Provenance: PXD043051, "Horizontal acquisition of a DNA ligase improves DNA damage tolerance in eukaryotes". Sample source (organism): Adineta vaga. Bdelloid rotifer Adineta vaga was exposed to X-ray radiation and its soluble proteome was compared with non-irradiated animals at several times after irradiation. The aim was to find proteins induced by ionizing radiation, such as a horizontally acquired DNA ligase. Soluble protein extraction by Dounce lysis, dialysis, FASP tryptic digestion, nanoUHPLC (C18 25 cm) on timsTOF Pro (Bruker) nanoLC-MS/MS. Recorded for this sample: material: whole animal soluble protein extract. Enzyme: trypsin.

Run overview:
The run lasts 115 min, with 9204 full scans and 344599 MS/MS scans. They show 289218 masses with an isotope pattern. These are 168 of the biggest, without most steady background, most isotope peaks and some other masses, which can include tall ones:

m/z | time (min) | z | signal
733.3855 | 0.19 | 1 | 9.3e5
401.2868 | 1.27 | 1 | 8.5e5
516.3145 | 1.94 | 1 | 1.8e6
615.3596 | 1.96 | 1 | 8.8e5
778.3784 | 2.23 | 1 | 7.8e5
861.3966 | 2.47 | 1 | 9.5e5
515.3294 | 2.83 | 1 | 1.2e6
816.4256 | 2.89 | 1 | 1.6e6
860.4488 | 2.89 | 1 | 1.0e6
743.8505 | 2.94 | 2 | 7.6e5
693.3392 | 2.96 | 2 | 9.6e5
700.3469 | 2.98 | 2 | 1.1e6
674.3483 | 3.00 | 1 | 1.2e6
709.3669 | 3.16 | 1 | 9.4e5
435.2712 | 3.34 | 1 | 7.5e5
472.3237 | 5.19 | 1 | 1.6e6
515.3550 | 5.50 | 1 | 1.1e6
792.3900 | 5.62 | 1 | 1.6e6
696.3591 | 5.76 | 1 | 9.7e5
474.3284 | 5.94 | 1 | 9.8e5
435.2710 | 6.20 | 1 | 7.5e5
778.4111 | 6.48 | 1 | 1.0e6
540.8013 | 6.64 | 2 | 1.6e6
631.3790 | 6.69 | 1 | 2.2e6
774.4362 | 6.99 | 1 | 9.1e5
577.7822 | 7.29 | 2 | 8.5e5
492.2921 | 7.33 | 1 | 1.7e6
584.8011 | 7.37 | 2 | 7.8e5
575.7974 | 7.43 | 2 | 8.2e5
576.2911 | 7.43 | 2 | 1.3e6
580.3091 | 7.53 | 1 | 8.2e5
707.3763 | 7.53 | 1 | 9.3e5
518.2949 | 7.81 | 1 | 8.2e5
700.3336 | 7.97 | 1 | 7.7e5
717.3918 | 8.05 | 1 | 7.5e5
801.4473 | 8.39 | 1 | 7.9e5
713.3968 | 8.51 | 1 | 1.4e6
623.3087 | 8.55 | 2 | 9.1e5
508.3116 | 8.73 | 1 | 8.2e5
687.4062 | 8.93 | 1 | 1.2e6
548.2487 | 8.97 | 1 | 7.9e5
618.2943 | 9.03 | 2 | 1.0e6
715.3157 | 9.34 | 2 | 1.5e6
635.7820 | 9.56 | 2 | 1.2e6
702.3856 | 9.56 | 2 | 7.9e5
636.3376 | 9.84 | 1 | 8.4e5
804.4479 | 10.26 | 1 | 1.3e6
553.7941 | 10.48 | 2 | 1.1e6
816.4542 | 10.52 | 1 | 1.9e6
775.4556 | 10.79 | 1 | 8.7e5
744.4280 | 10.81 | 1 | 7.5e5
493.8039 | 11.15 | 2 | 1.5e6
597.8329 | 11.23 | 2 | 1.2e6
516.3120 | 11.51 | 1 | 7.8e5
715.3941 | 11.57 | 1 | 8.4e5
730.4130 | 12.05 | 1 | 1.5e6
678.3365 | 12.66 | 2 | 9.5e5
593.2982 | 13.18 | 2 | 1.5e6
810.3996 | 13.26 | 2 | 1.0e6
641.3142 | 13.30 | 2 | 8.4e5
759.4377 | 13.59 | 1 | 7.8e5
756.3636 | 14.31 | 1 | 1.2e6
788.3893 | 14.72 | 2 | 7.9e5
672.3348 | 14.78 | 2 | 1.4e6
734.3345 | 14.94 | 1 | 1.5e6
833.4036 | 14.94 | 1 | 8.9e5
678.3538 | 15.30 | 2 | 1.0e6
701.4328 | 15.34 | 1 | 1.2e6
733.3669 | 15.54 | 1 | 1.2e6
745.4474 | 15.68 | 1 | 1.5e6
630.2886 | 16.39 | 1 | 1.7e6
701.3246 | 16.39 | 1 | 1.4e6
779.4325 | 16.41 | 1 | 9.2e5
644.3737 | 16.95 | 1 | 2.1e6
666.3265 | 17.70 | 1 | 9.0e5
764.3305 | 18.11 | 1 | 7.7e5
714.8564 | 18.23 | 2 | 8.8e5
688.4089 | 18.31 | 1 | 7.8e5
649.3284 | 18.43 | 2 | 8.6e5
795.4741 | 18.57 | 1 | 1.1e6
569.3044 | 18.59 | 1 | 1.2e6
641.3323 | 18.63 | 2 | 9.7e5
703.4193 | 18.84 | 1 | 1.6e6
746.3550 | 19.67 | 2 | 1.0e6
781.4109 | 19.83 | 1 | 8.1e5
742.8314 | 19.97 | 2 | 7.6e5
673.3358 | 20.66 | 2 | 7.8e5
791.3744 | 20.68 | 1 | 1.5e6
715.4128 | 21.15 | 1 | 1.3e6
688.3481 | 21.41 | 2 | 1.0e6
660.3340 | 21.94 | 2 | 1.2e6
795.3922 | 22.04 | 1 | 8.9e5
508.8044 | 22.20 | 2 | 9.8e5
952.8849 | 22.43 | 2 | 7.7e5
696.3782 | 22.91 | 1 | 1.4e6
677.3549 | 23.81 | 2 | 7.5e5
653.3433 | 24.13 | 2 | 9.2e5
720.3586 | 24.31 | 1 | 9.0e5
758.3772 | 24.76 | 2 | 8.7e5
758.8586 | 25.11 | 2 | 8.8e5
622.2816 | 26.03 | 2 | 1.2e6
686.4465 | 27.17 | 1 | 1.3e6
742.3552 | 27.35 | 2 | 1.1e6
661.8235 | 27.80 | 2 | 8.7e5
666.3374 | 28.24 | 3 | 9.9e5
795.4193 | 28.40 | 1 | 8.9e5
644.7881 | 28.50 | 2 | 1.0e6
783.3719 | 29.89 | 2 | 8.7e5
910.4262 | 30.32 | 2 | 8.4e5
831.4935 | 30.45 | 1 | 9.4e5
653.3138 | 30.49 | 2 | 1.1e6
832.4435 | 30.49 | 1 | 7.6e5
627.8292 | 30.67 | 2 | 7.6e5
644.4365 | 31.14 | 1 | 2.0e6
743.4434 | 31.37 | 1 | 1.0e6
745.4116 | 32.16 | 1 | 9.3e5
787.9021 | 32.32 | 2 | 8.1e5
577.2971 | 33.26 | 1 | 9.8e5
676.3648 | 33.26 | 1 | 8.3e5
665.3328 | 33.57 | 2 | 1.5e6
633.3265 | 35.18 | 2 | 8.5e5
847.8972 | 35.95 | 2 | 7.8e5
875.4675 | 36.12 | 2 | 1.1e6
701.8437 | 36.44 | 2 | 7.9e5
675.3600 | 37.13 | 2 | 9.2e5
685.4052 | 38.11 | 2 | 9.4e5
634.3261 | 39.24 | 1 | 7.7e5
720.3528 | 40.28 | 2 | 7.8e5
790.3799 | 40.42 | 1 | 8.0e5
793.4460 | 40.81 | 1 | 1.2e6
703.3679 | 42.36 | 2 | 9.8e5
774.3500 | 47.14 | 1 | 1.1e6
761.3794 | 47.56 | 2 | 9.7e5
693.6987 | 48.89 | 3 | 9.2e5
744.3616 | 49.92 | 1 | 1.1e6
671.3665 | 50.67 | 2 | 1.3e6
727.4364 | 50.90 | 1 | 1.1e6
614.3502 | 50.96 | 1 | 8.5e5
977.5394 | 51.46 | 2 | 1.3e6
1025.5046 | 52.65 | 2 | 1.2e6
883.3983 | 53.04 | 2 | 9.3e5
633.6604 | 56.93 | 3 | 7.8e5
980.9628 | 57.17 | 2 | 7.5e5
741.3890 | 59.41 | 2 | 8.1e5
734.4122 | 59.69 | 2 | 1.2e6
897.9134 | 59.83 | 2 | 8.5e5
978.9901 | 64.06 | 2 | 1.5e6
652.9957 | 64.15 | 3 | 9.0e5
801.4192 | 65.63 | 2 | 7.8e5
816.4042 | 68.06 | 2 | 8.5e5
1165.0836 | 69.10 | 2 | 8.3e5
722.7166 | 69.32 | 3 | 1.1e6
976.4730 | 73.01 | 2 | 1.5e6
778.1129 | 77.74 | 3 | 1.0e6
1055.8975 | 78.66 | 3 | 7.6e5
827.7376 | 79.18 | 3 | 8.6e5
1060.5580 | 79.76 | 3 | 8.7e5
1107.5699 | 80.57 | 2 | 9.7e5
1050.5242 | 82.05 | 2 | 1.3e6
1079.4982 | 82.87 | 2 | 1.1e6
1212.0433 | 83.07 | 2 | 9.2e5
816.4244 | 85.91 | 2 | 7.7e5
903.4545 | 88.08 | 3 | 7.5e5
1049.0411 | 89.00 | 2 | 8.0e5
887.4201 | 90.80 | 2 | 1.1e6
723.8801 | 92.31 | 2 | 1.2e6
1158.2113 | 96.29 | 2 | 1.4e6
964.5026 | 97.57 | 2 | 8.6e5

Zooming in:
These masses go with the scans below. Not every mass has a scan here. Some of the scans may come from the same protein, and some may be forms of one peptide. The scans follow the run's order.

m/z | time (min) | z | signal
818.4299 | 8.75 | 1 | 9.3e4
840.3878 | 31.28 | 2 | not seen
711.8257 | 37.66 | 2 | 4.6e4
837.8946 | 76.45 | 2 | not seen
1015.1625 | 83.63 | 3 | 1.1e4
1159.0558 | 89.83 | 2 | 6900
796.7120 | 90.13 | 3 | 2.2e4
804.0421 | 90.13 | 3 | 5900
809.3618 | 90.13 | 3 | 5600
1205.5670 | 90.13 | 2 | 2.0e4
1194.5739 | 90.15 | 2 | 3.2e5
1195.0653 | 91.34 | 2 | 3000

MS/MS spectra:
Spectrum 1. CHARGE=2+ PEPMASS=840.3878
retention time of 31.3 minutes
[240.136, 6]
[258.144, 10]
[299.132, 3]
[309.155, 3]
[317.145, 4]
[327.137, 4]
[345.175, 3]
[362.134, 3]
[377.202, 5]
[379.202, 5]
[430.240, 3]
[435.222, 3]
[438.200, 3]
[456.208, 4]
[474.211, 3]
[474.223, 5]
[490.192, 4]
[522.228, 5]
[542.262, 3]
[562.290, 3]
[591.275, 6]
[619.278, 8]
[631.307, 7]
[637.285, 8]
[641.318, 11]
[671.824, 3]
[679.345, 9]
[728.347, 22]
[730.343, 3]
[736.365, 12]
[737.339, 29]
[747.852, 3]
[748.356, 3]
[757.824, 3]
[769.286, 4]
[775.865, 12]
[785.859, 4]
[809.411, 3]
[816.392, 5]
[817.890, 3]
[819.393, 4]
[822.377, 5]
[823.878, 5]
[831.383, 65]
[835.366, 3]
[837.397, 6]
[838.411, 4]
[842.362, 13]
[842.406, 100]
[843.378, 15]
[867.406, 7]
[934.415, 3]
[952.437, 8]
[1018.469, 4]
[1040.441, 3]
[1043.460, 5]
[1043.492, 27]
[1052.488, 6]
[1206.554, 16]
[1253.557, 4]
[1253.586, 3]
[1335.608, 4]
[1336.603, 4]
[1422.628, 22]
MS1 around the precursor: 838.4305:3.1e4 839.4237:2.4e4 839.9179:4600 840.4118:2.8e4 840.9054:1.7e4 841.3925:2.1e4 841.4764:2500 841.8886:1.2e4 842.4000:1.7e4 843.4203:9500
Plausible peptides:
- EKSEYSLDSYTETK, secure, 99%
From: Aldehyde dehydrogenase domain-containing protein (XAT740_LOCUS7971, A0A813ZLB1, Adineta ricciae)
Fragment assignments: precursor-H2O(2+) (831.383); y9 (1043.492); y6 (728.347); y12 (1422.628); y10 (1206.554); y7 (843.378); y13(2+) (775.865); y5 (641.318); b2 (258.144); b8 (952.437); b5 (637.285); b5-H2O (619.278); b7 (837.397); b2-H2O (240.136); y3 (377.202); b4 (474.223); y11 M+1 (1336.603); b4-H2O (456.208); b7-H2O (819.393); y11 (1335.608); b8-H2O (934.415); b3 (345.175)

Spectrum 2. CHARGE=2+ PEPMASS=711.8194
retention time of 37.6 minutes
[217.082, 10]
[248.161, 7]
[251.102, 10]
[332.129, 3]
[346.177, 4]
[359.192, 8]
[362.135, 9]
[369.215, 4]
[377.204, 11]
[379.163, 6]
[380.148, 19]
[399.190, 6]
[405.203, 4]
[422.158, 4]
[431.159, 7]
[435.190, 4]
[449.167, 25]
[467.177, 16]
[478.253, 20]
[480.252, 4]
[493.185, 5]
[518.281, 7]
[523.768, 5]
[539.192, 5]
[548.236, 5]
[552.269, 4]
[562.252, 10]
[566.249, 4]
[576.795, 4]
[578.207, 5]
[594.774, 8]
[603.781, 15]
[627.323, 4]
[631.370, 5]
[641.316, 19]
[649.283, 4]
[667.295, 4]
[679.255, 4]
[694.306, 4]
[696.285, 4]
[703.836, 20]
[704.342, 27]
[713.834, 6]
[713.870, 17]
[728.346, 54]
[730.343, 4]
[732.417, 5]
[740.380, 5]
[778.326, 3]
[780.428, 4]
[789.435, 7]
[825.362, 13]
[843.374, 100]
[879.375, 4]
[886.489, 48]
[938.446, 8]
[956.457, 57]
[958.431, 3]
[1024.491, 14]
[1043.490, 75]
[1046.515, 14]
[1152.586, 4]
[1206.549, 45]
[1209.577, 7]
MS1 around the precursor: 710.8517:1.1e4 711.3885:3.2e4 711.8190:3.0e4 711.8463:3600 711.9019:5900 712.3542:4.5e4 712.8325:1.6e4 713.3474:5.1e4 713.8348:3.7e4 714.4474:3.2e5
Compared with scan 1, the neutral mass is about 257.14 Da lighter. Shared peaks include scan 1's y3, y5, y6, y7, y9 and y10. Moved by the same mass: that scan's b4 to 217.082 (b2 here), b5 to 380.148 (b3 here).
Plausible peptides:
- SEYSLDSYTETK, secure, 99%
From: Aldehyde dehydrogenase domain-containing protein (XAT740_LOCUS7971, A0A813ZLB1, Adineta ricciae)
Fragment assignments: y7 (843.374); y9 (1043.490); y8 (956.457); y6 (728.346); y10 (1206.549); b4-H2O (449.167); y4 (478.253); y5 (641.316); b3 (380.148); b4 (467.177); y10(2+) (603.781); y7-H2O (825.362); y3 (377.204); int. YS (251.102); b2 (217.082); b5-H2O (562.252); b3-H2O (362.135); y3-H2O (359.192); y8-H2O (938.446); y10-H2O(2+) (594.774); y2 (248.161)

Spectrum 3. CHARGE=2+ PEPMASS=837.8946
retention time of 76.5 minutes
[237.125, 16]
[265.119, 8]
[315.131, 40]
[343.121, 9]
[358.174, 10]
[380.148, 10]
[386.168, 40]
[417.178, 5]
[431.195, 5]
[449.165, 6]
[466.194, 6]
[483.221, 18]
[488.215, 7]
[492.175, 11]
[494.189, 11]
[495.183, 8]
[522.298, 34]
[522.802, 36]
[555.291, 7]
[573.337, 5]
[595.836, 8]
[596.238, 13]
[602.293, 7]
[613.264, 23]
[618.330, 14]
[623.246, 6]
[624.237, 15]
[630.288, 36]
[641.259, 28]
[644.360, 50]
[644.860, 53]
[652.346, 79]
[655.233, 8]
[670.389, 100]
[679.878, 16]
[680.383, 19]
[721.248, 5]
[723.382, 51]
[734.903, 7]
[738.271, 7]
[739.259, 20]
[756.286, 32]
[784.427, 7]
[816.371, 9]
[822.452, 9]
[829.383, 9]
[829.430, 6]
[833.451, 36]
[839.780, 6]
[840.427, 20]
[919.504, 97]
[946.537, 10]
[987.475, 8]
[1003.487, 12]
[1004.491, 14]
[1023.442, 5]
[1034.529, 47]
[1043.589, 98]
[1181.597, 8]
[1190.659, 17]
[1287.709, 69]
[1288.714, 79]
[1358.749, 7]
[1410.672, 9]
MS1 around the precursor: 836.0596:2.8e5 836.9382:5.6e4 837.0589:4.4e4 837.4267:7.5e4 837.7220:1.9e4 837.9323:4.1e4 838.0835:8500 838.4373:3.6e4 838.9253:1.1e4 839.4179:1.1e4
Plausible peptides:
- TYDNFDPVAPFGGFK, secure, 99%
From: Aldehyde dehydrogenase domain-containing protein (XAT740_LOCUS7971, A0A813ZLB1, Adineta ricciae)
Fragment assignments: y9 (919.504); y6 (652.346); y7 (723.382); y10 (1034.529); b6 (756.286); b5 (641.259); a5 (613.264); b6-NH3 (739.259); a2 (237.125); b5-NH3 (624.237); b4 (494.189); int. DNFD (492.175); b3 (380.148); precursor-NH3(2+) (829.383); y8 (822.452); y13 (1410.672); y11 (1181.597); b2 (265.119); b6-H2O (738.271); y5 (555.291); b5-H2O (623.246); a4 (466.194); b9 (1023.442)

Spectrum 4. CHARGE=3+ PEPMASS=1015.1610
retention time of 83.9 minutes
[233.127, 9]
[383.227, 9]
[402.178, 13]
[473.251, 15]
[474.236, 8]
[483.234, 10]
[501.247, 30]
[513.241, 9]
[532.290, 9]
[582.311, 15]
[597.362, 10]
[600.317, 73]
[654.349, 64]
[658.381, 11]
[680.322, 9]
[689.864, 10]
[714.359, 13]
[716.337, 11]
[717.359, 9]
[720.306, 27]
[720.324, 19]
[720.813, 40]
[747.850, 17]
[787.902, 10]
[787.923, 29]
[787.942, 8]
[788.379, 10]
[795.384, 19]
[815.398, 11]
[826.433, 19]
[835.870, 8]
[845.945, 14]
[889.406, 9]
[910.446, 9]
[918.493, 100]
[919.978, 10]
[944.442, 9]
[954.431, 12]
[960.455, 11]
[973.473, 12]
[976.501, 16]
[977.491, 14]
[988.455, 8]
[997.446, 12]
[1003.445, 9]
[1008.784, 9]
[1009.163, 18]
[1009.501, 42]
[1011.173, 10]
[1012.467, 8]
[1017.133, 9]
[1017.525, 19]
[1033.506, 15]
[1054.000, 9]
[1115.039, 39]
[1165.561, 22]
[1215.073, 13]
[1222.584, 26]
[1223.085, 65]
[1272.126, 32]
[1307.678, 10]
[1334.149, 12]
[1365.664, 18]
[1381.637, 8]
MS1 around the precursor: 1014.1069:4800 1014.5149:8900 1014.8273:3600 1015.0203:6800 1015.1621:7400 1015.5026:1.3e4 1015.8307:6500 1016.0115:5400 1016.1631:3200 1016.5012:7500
Plausible peptides:
- AGSVWVNTYDNFDPVAPFGGFK(cam)QSGLGR, outside chance, 35%
From: Aldehyde dehydrogenase domain-containing protein (XAT740_LOCUS7971, A0A813ZLB1, Adineta ricciae), if the peptide is right
Fragment assignments: b6 (600.317); y22(2+) M+1 (1223.085); y12(2+) (654.349); precursor-NH3(3+) (1009.501); y20(2+) (1115.039); y23(2+) (1272.126); b5 (501.247); y15(2+) (787.923); y22(2+) (1222.584); y21(2+) (1165.561); precursor-H2O(3+) (1009.163); b6-H2O (582.311); y19(2+) (1033.506); a5 (473.251); b7 (714.359); b8 (815.398); b9-H2O (960.455); b5-H2O (483.234); y13(2+) (689.864); y12 (1307.678); y10(2+) (532.290); y17-NH3(2+) (910.446)

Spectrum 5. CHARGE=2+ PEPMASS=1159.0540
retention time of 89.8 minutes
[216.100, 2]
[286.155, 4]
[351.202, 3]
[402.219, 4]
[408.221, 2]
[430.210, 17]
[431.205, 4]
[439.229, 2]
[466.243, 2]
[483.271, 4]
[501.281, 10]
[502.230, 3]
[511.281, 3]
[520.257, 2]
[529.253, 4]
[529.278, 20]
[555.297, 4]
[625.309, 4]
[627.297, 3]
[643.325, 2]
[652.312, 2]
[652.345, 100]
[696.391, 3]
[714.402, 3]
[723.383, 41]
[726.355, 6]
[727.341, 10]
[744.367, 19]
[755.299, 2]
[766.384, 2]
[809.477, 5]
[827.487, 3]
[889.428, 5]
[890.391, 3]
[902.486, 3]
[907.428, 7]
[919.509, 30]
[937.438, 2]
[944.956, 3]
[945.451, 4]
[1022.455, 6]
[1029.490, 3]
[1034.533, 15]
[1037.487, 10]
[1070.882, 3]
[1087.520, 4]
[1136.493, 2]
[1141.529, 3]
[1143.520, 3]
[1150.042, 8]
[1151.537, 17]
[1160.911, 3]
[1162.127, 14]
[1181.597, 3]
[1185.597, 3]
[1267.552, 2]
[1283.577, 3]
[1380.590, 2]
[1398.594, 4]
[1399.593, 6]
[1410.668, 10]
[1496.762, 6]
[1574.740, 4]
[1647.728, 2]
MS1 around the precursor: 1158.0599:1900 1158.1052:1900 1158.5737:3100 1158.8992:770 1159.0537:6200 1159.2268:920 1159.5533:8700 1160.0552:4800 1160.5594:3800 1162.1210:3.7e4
Against scan 3, the neutral mass is about 642.32 Da heavier. The peaks in common include scan 3's y5, y6, y7, y9, y10, y11 and y13. Shifted by that mass: scan 3's b2 to 907.428 (b8 here), b3 to 1022.455 (b9 here), b4 to 1136.493 (b10 here), b5 to 1283.577 (b11 here), b6 to 1398.594 (b12 here).
Plausible peptides:
- GSVWVNTYDNFDPVAPFGGFK, secure, 99%
From: Aldehyde dehydrogenase domain-containing protein (XAT740_LOCUS7971, A0A813ZLB1, Adineta ricciae)
Fragment assignments: y6 (652.345); y7 (723.383); y9 (919.509); b5 (529.278); b7 (744.367); b4 (430.210); y10 (1034.533); y18(2+) (1037.487); a5 (501.281); y13 (1410.668); b7-NH3 (727.341); precursor-H2O(2+) (1150.042); b8 (907.428); b7-H2O (726.355); b9 (1022.455); b12 M+1 (1399.593); b8-H2O (889.428); b12 (1398.594); int. VW (286.155); b6-H2O (625.309); y5 (555.297); y3 (351.202); y11 (1181.597); b8-NH3 (890.391); y9-NH3 (902.486); b11 (1283.577); b10 (1136.493); y4 (408.221); int. NT (216.100); b15-H2O (1647.728); b6 (643.325); b12-H2O (1380.590)

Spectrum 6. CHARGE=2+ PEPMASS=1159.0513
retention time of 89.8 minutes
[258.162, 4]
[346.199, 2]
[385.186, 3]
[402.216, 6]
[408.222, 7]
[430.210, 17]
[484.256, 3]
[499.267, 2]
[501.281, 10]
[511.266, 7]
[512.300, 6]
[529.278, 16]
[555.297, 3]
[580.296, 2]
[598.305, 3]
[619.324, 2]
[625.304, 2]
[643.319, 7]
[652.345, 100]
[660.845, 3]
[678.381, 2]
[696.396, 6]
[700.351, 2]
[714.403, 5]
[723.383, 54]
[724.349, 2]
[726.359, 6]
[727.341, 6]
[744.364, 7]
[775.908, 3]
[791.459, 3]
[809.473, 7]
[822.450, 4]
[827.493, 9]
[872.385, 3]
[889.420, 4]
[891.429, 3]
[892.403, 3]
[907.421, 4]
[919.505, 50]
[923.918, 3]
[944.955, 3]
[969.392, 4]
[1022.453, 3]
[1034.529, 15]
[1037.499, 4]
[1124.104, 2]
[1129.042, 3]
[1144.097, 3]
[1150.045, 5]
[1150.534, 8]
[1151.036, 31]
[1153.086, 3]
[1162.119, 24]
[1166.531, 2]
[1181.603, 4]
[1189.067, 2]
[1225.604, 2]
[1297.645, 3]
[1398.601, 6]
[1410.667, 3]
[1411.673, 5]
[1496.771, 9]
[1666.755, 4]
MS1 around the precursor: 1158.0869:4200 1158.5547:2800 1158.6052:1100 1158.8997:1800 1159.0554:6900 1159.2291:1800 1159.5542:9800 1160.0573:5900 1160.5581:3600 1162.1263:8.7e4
The same precursor as scan 5 and at about the same time. The peaks in common include that scan's y5, y6, y7, y9, y10, y11, y13 and y18(2+).
Plausible peptides:
- GSVWVNTYDNFDPVAPFGGFK, secure, 99%
From: Aldehyde dehydrogenase domain-containing protein (XAT740_LOCUS7971, A0A813ZLB1, Adineta ricciae)
Fragment assignments: y6 (652.345); y7 (723.383); y9 (919.505); b4 (430.210); b5 (529.278); y10 (1034.529); a5 (501.281); precursor-NH3(2+) (1150.534); y4 (408.222); b5-H2O (511.266); b7 (744.364); b6 (643.319); b12 (1398.601); b7-H2O (726.359); a4 (402.216); b7-NH3 (727.341); precursor-H2O(2+) (1150.045); y13 M+1 (1411.673); y11 (1181.603); y8 (822.450); y18(2+) (1037.499); b8 (907.421); b8-H2O (889.420); y13 (1410.667); y5 (555.297); b9 (1022.453); int. VWVN (499.267); b6-H2O (625.304)

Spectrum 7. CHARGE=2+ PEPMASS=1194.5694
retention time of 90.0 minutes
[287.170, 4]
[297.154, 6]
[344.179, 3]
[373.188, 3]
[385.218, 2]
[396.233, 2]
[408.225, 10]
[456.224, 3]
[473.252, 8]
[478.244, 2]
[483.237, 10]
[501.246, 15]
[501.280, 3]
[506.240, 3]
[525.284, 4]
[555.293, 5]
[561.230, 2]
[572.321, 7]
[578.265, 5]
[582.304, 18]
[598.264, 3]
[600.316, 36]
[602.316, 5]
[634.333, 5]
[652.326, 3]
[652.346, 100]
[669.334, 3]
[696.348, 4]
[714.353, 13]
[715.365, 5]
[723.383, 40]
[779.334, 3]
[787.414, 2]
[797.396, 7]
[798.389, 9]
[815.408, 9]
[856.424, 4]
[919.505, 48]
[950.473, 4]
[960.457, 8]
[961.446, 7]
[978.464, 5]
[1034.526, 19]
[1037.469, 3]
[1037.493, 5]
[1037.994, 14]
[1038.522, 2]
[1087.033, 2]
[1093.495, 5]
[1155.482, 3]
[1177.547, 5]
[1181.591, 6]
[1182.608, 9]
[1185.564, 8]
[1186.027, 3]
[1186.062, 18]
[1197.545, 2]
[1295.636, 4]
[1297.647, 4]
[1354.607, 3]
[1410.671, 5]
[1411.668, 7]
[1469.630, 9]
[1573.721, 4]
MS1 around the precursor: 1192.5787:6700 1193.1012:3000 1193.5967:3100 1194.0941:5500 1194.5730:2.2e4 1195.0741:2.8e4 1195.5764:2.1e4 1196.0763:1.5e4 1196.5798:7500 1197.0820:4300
Against scan 5, the neutral mass is about 71.03 Da heavier. Recurring here: scan 5's y5, y6, y7, y9, y10, y11, y13 and y18(2+). Moved by the same mass: scan 5's b4 to 501.246 (b5 here), b5 to 600.316 (b6 here), b6 to 714.353 (b7 here), b7 to 815.408 (b8 here), b8 to 978.464 (b9 here).
Plausible peptides:
- AGSVWVNTYDNFDPVAPFGGFK, secure, 99%
From: Aldehyde dehydrogenase domain-containing protein (XAT740_LOCUS7971, A0A813ZLB1, Adineta ricciae)
Fragment assignments: y6 (652.346); y9 (919.505); y7 (723.383); b6 (600.316); y10 (1034.526); b6-H2O (582.304); precursor-NH3(2+) (1186.062); b5 (501.246); b7 (714.353); b5-H2O (483.237); y4 (408.225); b8 (815.408); b8-NH3 (798.389); b13 (1469.630); a5 (473.252); b9-H2O (960.457); precursor-H2O(2+) (1185.564); b9-NH3 (961.446); y13 M+1 (1411.668); a6 (572.321); b8-H2O (797.396); b4-H2O (297.154); y11 (1181.591); b10 (1093.495); y13 (1410.671); y5 (555.293); b9 (978.464); y18(2+) (1037.493); y12 (1295.636); a9 (950.473); y14 (1573.721); b7-H2O (696.348); b12 (1354.607); int. PFGGF (506.240); int. SVW (373.188); a8 (787.414); y19(2+) (1087.033)

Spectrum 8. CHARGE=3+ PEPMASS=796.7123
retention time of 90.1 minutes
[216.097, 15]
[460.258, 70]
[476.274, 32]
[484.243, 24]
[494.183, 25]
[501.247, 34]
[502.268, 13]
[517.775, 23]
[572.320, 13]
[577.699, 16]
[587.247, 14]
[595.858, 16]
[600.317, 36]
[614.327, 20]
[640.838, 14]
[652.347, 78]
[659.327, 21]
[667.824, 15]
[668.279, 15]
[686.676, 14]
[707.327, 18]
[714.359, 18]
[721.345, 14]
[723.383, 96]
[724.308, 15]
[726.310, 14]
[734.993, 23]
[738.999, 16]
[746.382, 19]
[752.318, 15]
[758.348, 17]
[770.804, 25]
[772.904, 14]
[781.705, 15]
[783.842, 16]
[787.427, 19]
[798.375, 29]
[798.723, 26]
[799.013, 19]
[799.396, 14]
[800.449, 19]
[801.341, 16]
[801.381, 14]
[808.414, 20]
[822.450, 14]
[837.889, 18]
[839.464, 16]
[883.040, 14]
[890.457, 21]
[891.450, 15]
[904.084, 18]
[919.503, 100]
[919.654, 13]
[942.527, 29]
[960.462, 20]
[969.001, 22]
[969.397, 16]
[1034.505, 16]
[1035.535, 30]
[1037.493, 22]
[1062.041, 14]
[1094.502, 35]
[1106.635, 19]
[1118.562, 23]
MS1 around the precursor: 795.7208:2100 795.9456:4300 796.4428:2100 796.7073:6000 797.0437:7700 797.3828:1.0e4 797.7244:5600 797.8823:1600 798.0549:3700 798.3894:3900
Same neutral mass as scan 7, at another charge and at about the same time. Recurring here: that scan's b5, b6, b7, y6, y7, y9 and y18(2+).
Plausible peptides:
- AGSVWVNTYDNFDPVAPFGGFK, probable, 90%
From: Aldehyde dehydrogenase domain-containing protein (XAT740_LOCUS7971, A0A813ZLB1, Adineta ricciae)
Fragment assignments: y9 (919.503); y7 (723.383); y6 (652.347); y9(2+) (460.258); b6 (600.317); b5 (501.247); b8-NH3 (798.375); y10(2+) (517.775); y18(2+) (1037.493); b9-H2O (960.462); b7 (714.359); y15(2+) (837.889); b3 (216.097); y8 (822.450); a6 (572.320)

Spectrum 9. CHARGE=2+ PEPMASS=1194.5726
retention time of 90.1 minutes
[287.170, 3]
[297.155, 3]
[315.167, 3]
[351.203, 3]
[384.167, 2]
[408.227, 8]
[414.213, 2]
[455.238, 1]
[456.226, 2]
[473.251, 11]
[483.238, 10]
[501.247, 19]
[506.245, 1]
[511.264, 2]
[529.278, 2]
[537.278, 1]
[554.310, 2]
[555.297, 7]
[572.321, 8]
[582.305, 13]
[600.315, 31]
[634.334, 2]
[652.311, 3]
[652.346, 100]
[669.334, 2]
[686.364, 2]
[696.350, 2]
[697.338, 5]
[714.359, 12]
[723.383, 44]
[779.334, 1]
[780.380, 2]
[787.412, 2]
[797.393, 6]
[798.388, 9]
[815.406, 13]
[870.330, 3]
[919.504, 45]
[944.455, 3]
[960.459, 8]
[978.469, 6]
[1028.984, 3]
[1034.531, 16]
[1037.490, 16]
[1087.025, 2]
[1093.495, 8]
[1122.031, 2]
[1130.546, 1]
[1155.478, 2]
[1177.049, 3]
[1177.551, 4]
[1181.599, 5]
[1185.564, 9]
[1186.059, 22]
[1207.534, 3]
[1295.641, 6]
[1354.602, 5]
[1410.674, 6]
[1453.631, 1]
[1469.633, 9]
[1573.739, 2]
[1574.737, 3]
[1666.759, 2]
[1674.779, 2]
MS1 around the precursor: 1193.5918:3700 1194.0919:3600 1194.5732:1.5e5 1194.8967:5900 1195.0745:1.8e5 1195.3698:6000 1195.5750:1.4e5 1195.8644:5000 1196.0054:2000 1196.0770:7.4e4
Same precursor as scan 7 and at about the same time. Recurring here: scan 7's y9, y10, y11, y12, y13, y14, y18(2+) and y19(2+).
Plausible peptides:
- AGSVWVNTYDNFDPVAPFGGFK, secure, 99%
From: Aldehyde dehydrogenase domain-containing protein (XAT740_LOCUS7971, A0A813ZLB1, Adineta ricciae)
Fragment assignments: y6 (652.346); y9 (919.504); y7 (723.383); b6 (600.315); precursor-NH3(2+) (1186.059); b5 (501.247); y18(2+) (1037.490); y10 (1034.531); b6-H2O (582.305); b8 (815.406); b7 (714.359); a5 (473.251); b5-H2O (483.238); b13 (1469.633); precursor-H2O(2+) (1185.564); y4 (408.227); a6 (572.321); b9-H2O (960.459); b10 (1093.495); y5 (555.297); b8-H2O (797.393); y12 (1295.641); y13 (1410.674); b9 (978.469); y11 (1181.599); b12 (1354.602); b7-NH3 (697.338); y14 M+1 (1574.737); y18-NH3(2+) (1028.984); b11 (1207.534); b4 (315.167); y3 (351.203); y17(2+) (944.455); a4 (287.170); b4-H2O (297.155); b7-H2O (696.350); a7 (686.364); y14 (1573.739); y19(2+) (1087.025); y15 (1674.779); y20-NH3(2+) (1122.031); a8 (787.412); y20(2+) (1130.546)

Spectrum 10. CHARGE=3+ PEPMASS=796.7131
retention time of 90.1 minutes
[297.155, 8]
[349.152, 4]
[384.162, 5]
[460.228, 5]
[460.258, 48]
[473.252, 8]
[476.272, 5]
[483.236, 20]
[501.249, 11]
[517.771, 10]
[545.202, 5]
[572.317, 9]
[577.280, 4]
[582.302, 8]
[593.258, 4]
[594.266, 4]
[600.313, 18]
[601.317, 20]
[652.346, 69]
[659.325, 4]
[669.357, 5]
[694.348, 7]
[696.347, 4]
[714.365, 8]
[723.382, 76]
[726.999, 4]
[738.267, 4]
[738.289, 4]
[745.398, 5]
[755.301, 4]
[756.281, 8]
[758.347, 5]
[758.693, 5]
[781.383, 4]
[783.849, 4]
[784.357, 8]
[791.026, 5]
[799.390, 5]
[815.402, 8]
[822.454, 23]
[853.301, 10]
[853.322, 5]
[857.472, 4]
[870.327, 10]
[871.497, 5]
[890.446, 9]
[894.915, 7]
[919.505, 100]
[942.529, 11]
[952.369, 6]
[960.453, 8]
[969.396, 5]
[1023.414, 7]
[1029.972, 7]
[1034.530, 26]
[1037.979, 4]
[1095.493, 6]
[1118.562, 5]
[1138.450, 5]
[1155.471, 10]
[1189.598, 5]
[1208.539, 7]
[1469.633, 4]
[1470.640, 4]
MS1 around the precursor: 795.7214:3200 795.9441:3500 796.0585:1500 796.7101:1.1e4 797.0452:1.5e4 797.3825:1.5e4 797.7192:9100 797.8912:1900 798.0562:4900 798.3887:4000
The same precursor as scan 8 and at about the same time. The peaks in common include that scan's b6, b7, y6, y7, y8, y9, y9(2+) and y10(2+).
Plausible peptides:
- AGSVWVNTYDNFDPVAPFGGFK, probable, 90%
From: Aldehyde dehydrogenase domain-containing protein (XAT740_LOCUS7971, A0A813ZLB1, Adineta ricciae)
Fragment assignments: y9 (919.505); y7 (723.382); y6 (652.346); y9(2+) (460.258); y10 (1034.530); y8 (822.454); b5-H2O (483.236); b6 (600.313); b5 (501.249); y10(2+) (517.771); a6 (572.317); a5 (473.252); b6-H2O (582.302); b8 (815.402); b7 (714.365); b4-H2O (297.155); b9-H2O (960.453); y16(2+) (894.915); b13 M+1 (1470.640); b7-H2O (696.347); b13 (1469.633)

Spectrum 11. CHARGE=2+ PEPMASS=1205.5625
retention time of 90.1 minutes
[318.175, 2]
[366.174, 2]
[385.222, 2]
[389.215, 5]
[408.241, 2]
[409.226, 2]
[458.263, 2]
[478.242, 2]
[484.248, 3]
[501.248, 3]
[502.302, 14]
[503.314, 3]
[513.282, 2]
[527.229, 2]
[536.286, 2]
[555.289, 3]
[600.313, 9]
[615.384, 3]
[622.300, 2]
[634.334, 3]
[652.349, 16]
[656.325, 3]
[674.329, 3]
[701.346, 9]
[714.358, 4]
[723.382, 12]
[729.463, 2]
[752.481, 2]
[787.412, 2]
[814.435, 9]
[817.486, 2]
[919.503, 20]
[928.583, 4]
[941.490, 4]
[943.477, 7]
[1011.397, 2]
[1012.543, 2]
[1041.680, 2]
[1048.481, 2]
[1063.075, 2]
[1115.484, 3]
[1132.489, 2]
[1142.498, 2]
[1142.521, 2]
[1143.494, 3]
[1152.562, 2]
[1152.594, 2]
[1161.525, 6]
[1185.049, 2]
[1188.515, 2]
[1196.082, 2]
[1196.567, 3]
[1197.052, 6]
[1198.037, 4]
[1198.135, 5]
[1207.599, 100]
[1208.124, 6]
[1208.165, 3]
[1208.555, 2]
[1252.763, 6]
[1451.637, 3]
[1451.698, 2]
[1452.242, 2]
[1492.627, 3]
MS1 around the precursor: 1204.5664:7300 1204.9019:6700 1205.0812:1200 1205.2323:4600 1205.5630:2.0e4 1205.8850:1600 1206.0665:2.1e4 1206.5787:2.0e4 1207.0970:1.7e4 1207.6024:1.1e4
Plausible peptides:
- AGSVWVNTYDNFDPVAPFGGFK and a sodium ion in place of a proton (+21.982 Da), position not fixed by the fragments, uncertain, 40%
From: Aldehyde dehydrogenase domain-containing protein (XAT740_LOCUS7971, A0A813ZLB1, Adineta ricciae), if the peptide is right
Fragment assignments: y9 (919.503); y6 (652.349); y7 (723.382); b6 (600.313); y21-NH3(2+) (1161.525); precursor-NH3(2+) (1197.052); b7 (714.358); b5 (501.248); precursor-H2O(2+) (1196.567); y5 (555.289); b10 (1115.484); y18(2+) (1048.481); int. VWV (385.222)

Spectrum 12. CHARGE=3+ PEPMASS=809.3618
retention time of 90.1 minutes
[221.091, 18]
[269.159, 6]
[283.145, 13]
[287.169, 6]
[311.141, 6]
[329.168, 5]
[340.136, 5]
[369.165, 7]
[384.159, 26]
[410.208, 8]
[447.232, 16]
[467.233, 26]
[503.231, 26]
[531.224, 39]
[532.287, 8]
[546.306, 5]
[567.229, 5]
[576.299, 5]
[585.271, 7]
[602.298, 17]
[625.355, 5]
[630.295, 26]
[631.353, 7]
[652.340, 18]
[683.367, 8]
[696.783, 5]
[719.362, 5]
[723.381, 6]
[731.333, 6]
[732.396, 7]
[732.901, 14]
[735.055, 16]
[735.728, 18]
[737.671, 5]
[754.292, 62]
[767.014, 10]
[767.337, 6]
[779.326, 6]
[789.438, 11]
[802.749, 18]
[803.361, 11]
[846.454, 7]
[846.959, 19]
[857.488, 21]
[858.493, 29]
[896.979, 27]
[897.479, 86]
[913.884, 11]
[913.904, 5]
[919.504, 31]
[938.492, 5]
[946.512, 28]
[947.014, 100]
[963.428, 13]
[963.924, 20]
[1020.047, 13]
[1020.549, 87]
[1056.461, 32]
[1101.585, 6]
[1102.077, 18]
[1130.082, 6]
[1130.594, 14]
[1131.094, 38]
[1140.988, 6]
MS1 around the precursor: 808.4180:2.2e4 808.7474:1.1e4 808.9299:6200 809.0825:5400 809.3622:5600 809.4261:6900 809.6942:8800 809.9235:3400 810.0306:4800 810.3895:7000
Plausible peptides:
- AGSVWVNTYDNFDPVAPFGGFK with a calcium ion in place of two protons (+37.947 Da); the site is not settled, uncertain, 40%
From: Aldehyde dehydrogenase domain-containing protein (XAT740_LOCUS7971, A0A813ZLB1, Adineta ricciae), if the peptide is right
Fragment assignments: y18(2+) (1056.461); y9 (919.504); y17(2+) M+1 (963.924); y6 (652.340); y17(2+) (963.428); precursor-H2O(3+) (803.361); y16(2+) (913.884); y20-NH3(2+) (1140.988); y7 (723.381)

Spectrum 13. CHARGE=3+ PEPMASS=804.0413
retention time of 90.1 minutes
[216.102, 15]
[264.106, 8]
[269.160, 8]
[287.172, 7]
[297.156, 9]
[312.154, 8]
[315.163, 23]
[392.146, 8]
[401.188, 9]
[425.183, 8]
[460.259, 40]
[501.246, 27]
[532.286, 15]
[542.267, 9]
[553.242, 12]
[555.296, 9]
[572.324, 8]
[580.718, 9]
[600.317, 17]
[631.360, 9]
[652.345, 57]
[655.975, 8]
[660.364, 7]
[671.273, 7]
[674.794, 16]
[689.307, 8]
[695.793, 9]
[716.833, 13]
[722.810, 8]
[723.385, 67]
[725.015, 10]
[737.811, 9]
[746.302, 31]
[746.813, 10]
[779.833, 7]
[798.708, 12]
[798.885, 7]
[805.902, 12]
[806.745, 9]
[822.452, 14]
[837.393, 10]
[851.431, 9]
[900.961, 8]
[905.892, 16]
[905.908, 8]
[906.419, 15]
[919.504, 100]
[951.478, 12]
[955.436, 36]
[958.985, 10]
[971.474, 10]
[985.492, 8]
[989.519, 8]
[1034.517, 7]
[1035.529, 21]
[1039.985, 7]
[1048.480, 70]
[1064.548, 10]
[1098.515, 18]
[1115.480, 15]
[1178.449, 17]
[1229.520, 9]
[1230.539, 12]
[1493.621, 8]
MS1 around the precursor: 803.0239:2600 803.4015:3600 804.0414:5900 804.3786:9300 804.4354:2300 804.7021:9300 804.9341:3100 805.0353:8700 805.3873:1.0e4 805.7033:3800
Compared with scan 9, this peptide measures about 21.97 Da heavier. Recurring here: scan 9's b4, b5, b6, y5, y6, y7 and y9. Shifted by that mass, divided by the ion's charge: scan 9's b10 to 1115.480, b11 to 1229.520, y17(2+) to 955.436, y18(2+) to 1048.480.
Plausible peptides:
- AGSVWVNTYDNFDPVAPFGGFK with a sodium ion in place of a proton (+21.982 Da); the site is not settled, probable, 90%
From: Aldehyde dehydrogenase domain-containing protein (XAT740_LOCUS7971, A0A813ZLB1, Adineta ricciae)
Fragment assignments: y9 (919.504); y18(2+) (1048.480); y7 (723.385); y6 (652.345); y9(2+) (460.259); y17(2+) (955.436); b5 (501.246); b4 (315.163); b6 (600.317); b10 (1115.480); b3 (216.102); y8 (822.452); y13(2+) (716.833); b4-H2O (297.156); y5 (555.296); b11 (1229.520); a6 (572.324); y16(2+) (905.908); int. DPV (312.154); a4 (287.172)

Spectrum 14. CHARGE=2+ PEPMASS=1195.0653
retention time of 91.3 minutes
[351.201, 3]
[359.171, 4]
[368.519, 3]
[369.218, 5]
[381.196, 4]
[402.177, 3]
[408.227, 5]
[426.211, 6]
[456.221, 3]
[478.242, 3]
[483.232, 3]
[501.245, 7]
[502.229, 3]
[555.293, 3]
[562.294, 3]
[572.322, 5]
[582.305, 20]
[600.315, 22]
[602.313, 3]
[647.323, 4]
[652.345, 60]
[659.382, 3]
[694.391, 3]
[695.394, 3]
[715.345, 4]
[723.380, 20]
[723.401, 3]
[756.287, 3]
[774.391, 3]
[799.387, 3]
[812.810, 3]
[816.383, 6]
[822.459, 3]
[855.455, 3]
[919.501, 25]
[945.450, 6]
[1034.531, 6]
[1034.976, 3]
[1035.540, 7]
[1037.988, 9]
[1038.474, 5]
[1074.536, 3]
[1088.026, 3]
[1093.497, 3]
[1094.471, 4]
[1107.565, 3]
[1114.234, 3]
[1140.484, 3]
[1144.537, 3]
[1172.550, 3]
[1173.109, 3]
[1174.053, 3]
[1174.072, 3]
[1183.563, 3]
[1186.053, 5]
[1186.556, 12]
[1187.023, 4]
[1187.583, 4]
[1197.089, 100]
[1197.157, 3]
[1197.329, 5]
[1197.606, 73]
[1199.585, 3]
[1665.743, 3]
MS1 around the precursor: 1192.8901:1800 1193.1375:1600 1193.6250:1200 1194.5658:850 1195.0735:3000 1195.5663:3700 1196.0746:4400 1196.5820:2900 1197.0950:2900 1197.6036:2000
Relative to scan 9, the neutral mass is about 0.99 Da heavier. Shared peaks include that scan's b6, y3, y4, y5, y6, y7, y9 and y10. Moved by the same mass, divided by the ion's charge: scan 9's b7 to 715.345, b8 to 816.383, b10 to 1094.471, y18(2+) to 1037.988.
Plausible peptides:
- AGSVWVN(deam)TYDNFDPVAPFGGFK, secure, 98%
From: Aldehyde dehydrogenase domain-containing protein (XAT740_LOCUS7971, A0A813ZLB1, Adineta ricciae)
Fragment assignments: y6 (652.345); y9 (919.501); b6 (600.315); b6-H2O (582.305); y7 (723.380); precursor-NH3(2+) (1186.556); y18(2+) (1037.988); b5 (501.245); y10 M+1 (1035.540); y10 (1034.531); b8 (816.383); precursor-H2O(2+) (1186.053); y4 (408.227); a6 (572.322); b7 (715.345); int. PFGG (359.171); b10 (1094.471); b5-H2O (483.232); y5 (555.293); y3 (351.201); int. WVN(deam)T (502.229); y8 (822.459)

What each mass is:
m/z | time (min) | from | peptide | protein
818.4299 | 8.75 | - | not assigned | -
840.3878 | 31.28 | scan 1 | EKSEYSLDSYTETK | Aldehyde dehydrogenase domain-containing protein (A0A813ZLB1)
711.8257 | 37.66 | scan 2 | SEYSLDSYTETK | Aldehyde dehydrogenase domain-containing protein (A0A813ZLB1)
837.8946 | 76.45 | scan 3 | TYDNFDPVAPFGGFK | Aldehyde dehydrogenase domain-containing protein (A0A813ZLB1)
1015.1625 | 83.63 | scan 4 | AGSVWVNTYDNFDPVAPFGGFK(cam)QSGLGR (only a guess) | Aldehyde dehydrogenase domain-containing protein (A0A813ZLB1), if the peptide is right
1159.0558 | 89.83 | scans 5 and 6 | GSVWVNTYDNFDPVAPFGGFK | Aldehyde dehydrogenase domain-containing protein (A0A813ZLB1)
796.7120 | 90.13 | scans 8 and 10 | AGSVWVNTYDNFDPVAPFGGFK | Aldehyde dehydrogenase domain-containing protein (A0A813ZLB1)
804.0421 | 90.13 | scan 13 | AGSVWVNTYDNFDPVAPFGGFK plus a sodium ion in place of a proton (+21.982 Da), site not determined | Aldehyde dehydrogenase domain-containing protein (A0A813ZLB1)
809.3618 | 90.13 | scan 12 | AGSVWVNTYDNFDPVAPFGGFK, carrying a calcium ion in place of two protons (+37.947 Da) at an undetermined site (only a guess) | Aldehyde dehydrogenase domain-containing protein (A0A813ZLB1), if the peptide is right
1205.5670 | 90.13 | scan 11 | AGSVWVNTYDNFDPVAPFGGFK and a sodium ion in place of a proton (+21.982 Da), position not fixed by the fragments (only a guess) | Aldehyde dehydrogenase domain-containing protein (A0A813ZLB1), if the peptide is right
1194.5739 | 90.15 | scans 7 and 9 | AGSVWVNTYDNFDPVAPFGGFK | Aldehyde dehydrogenase domain-containing protein (A0A813ZLB1)
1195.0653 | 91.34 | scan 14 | AGSVWVN(deam)TYDNFDPVAPFGGFK | Aldehyde dehydrogenase domain-containing protein (A0A813ZLB1)

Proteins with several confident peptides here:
- Scans 1, 2, 3, 5, 6, 7, 8, 9, 10, 13 and 14: 5 peptides of Aldehyde dehydrogenase domain-containing protein (XAT740_LOCUS7971, A0A813ZLB1, Adineta ricciae). These scans cover residues 468-489 and 496-509 of its 520 residues. Scans 4, 11 and 12 may belong here too.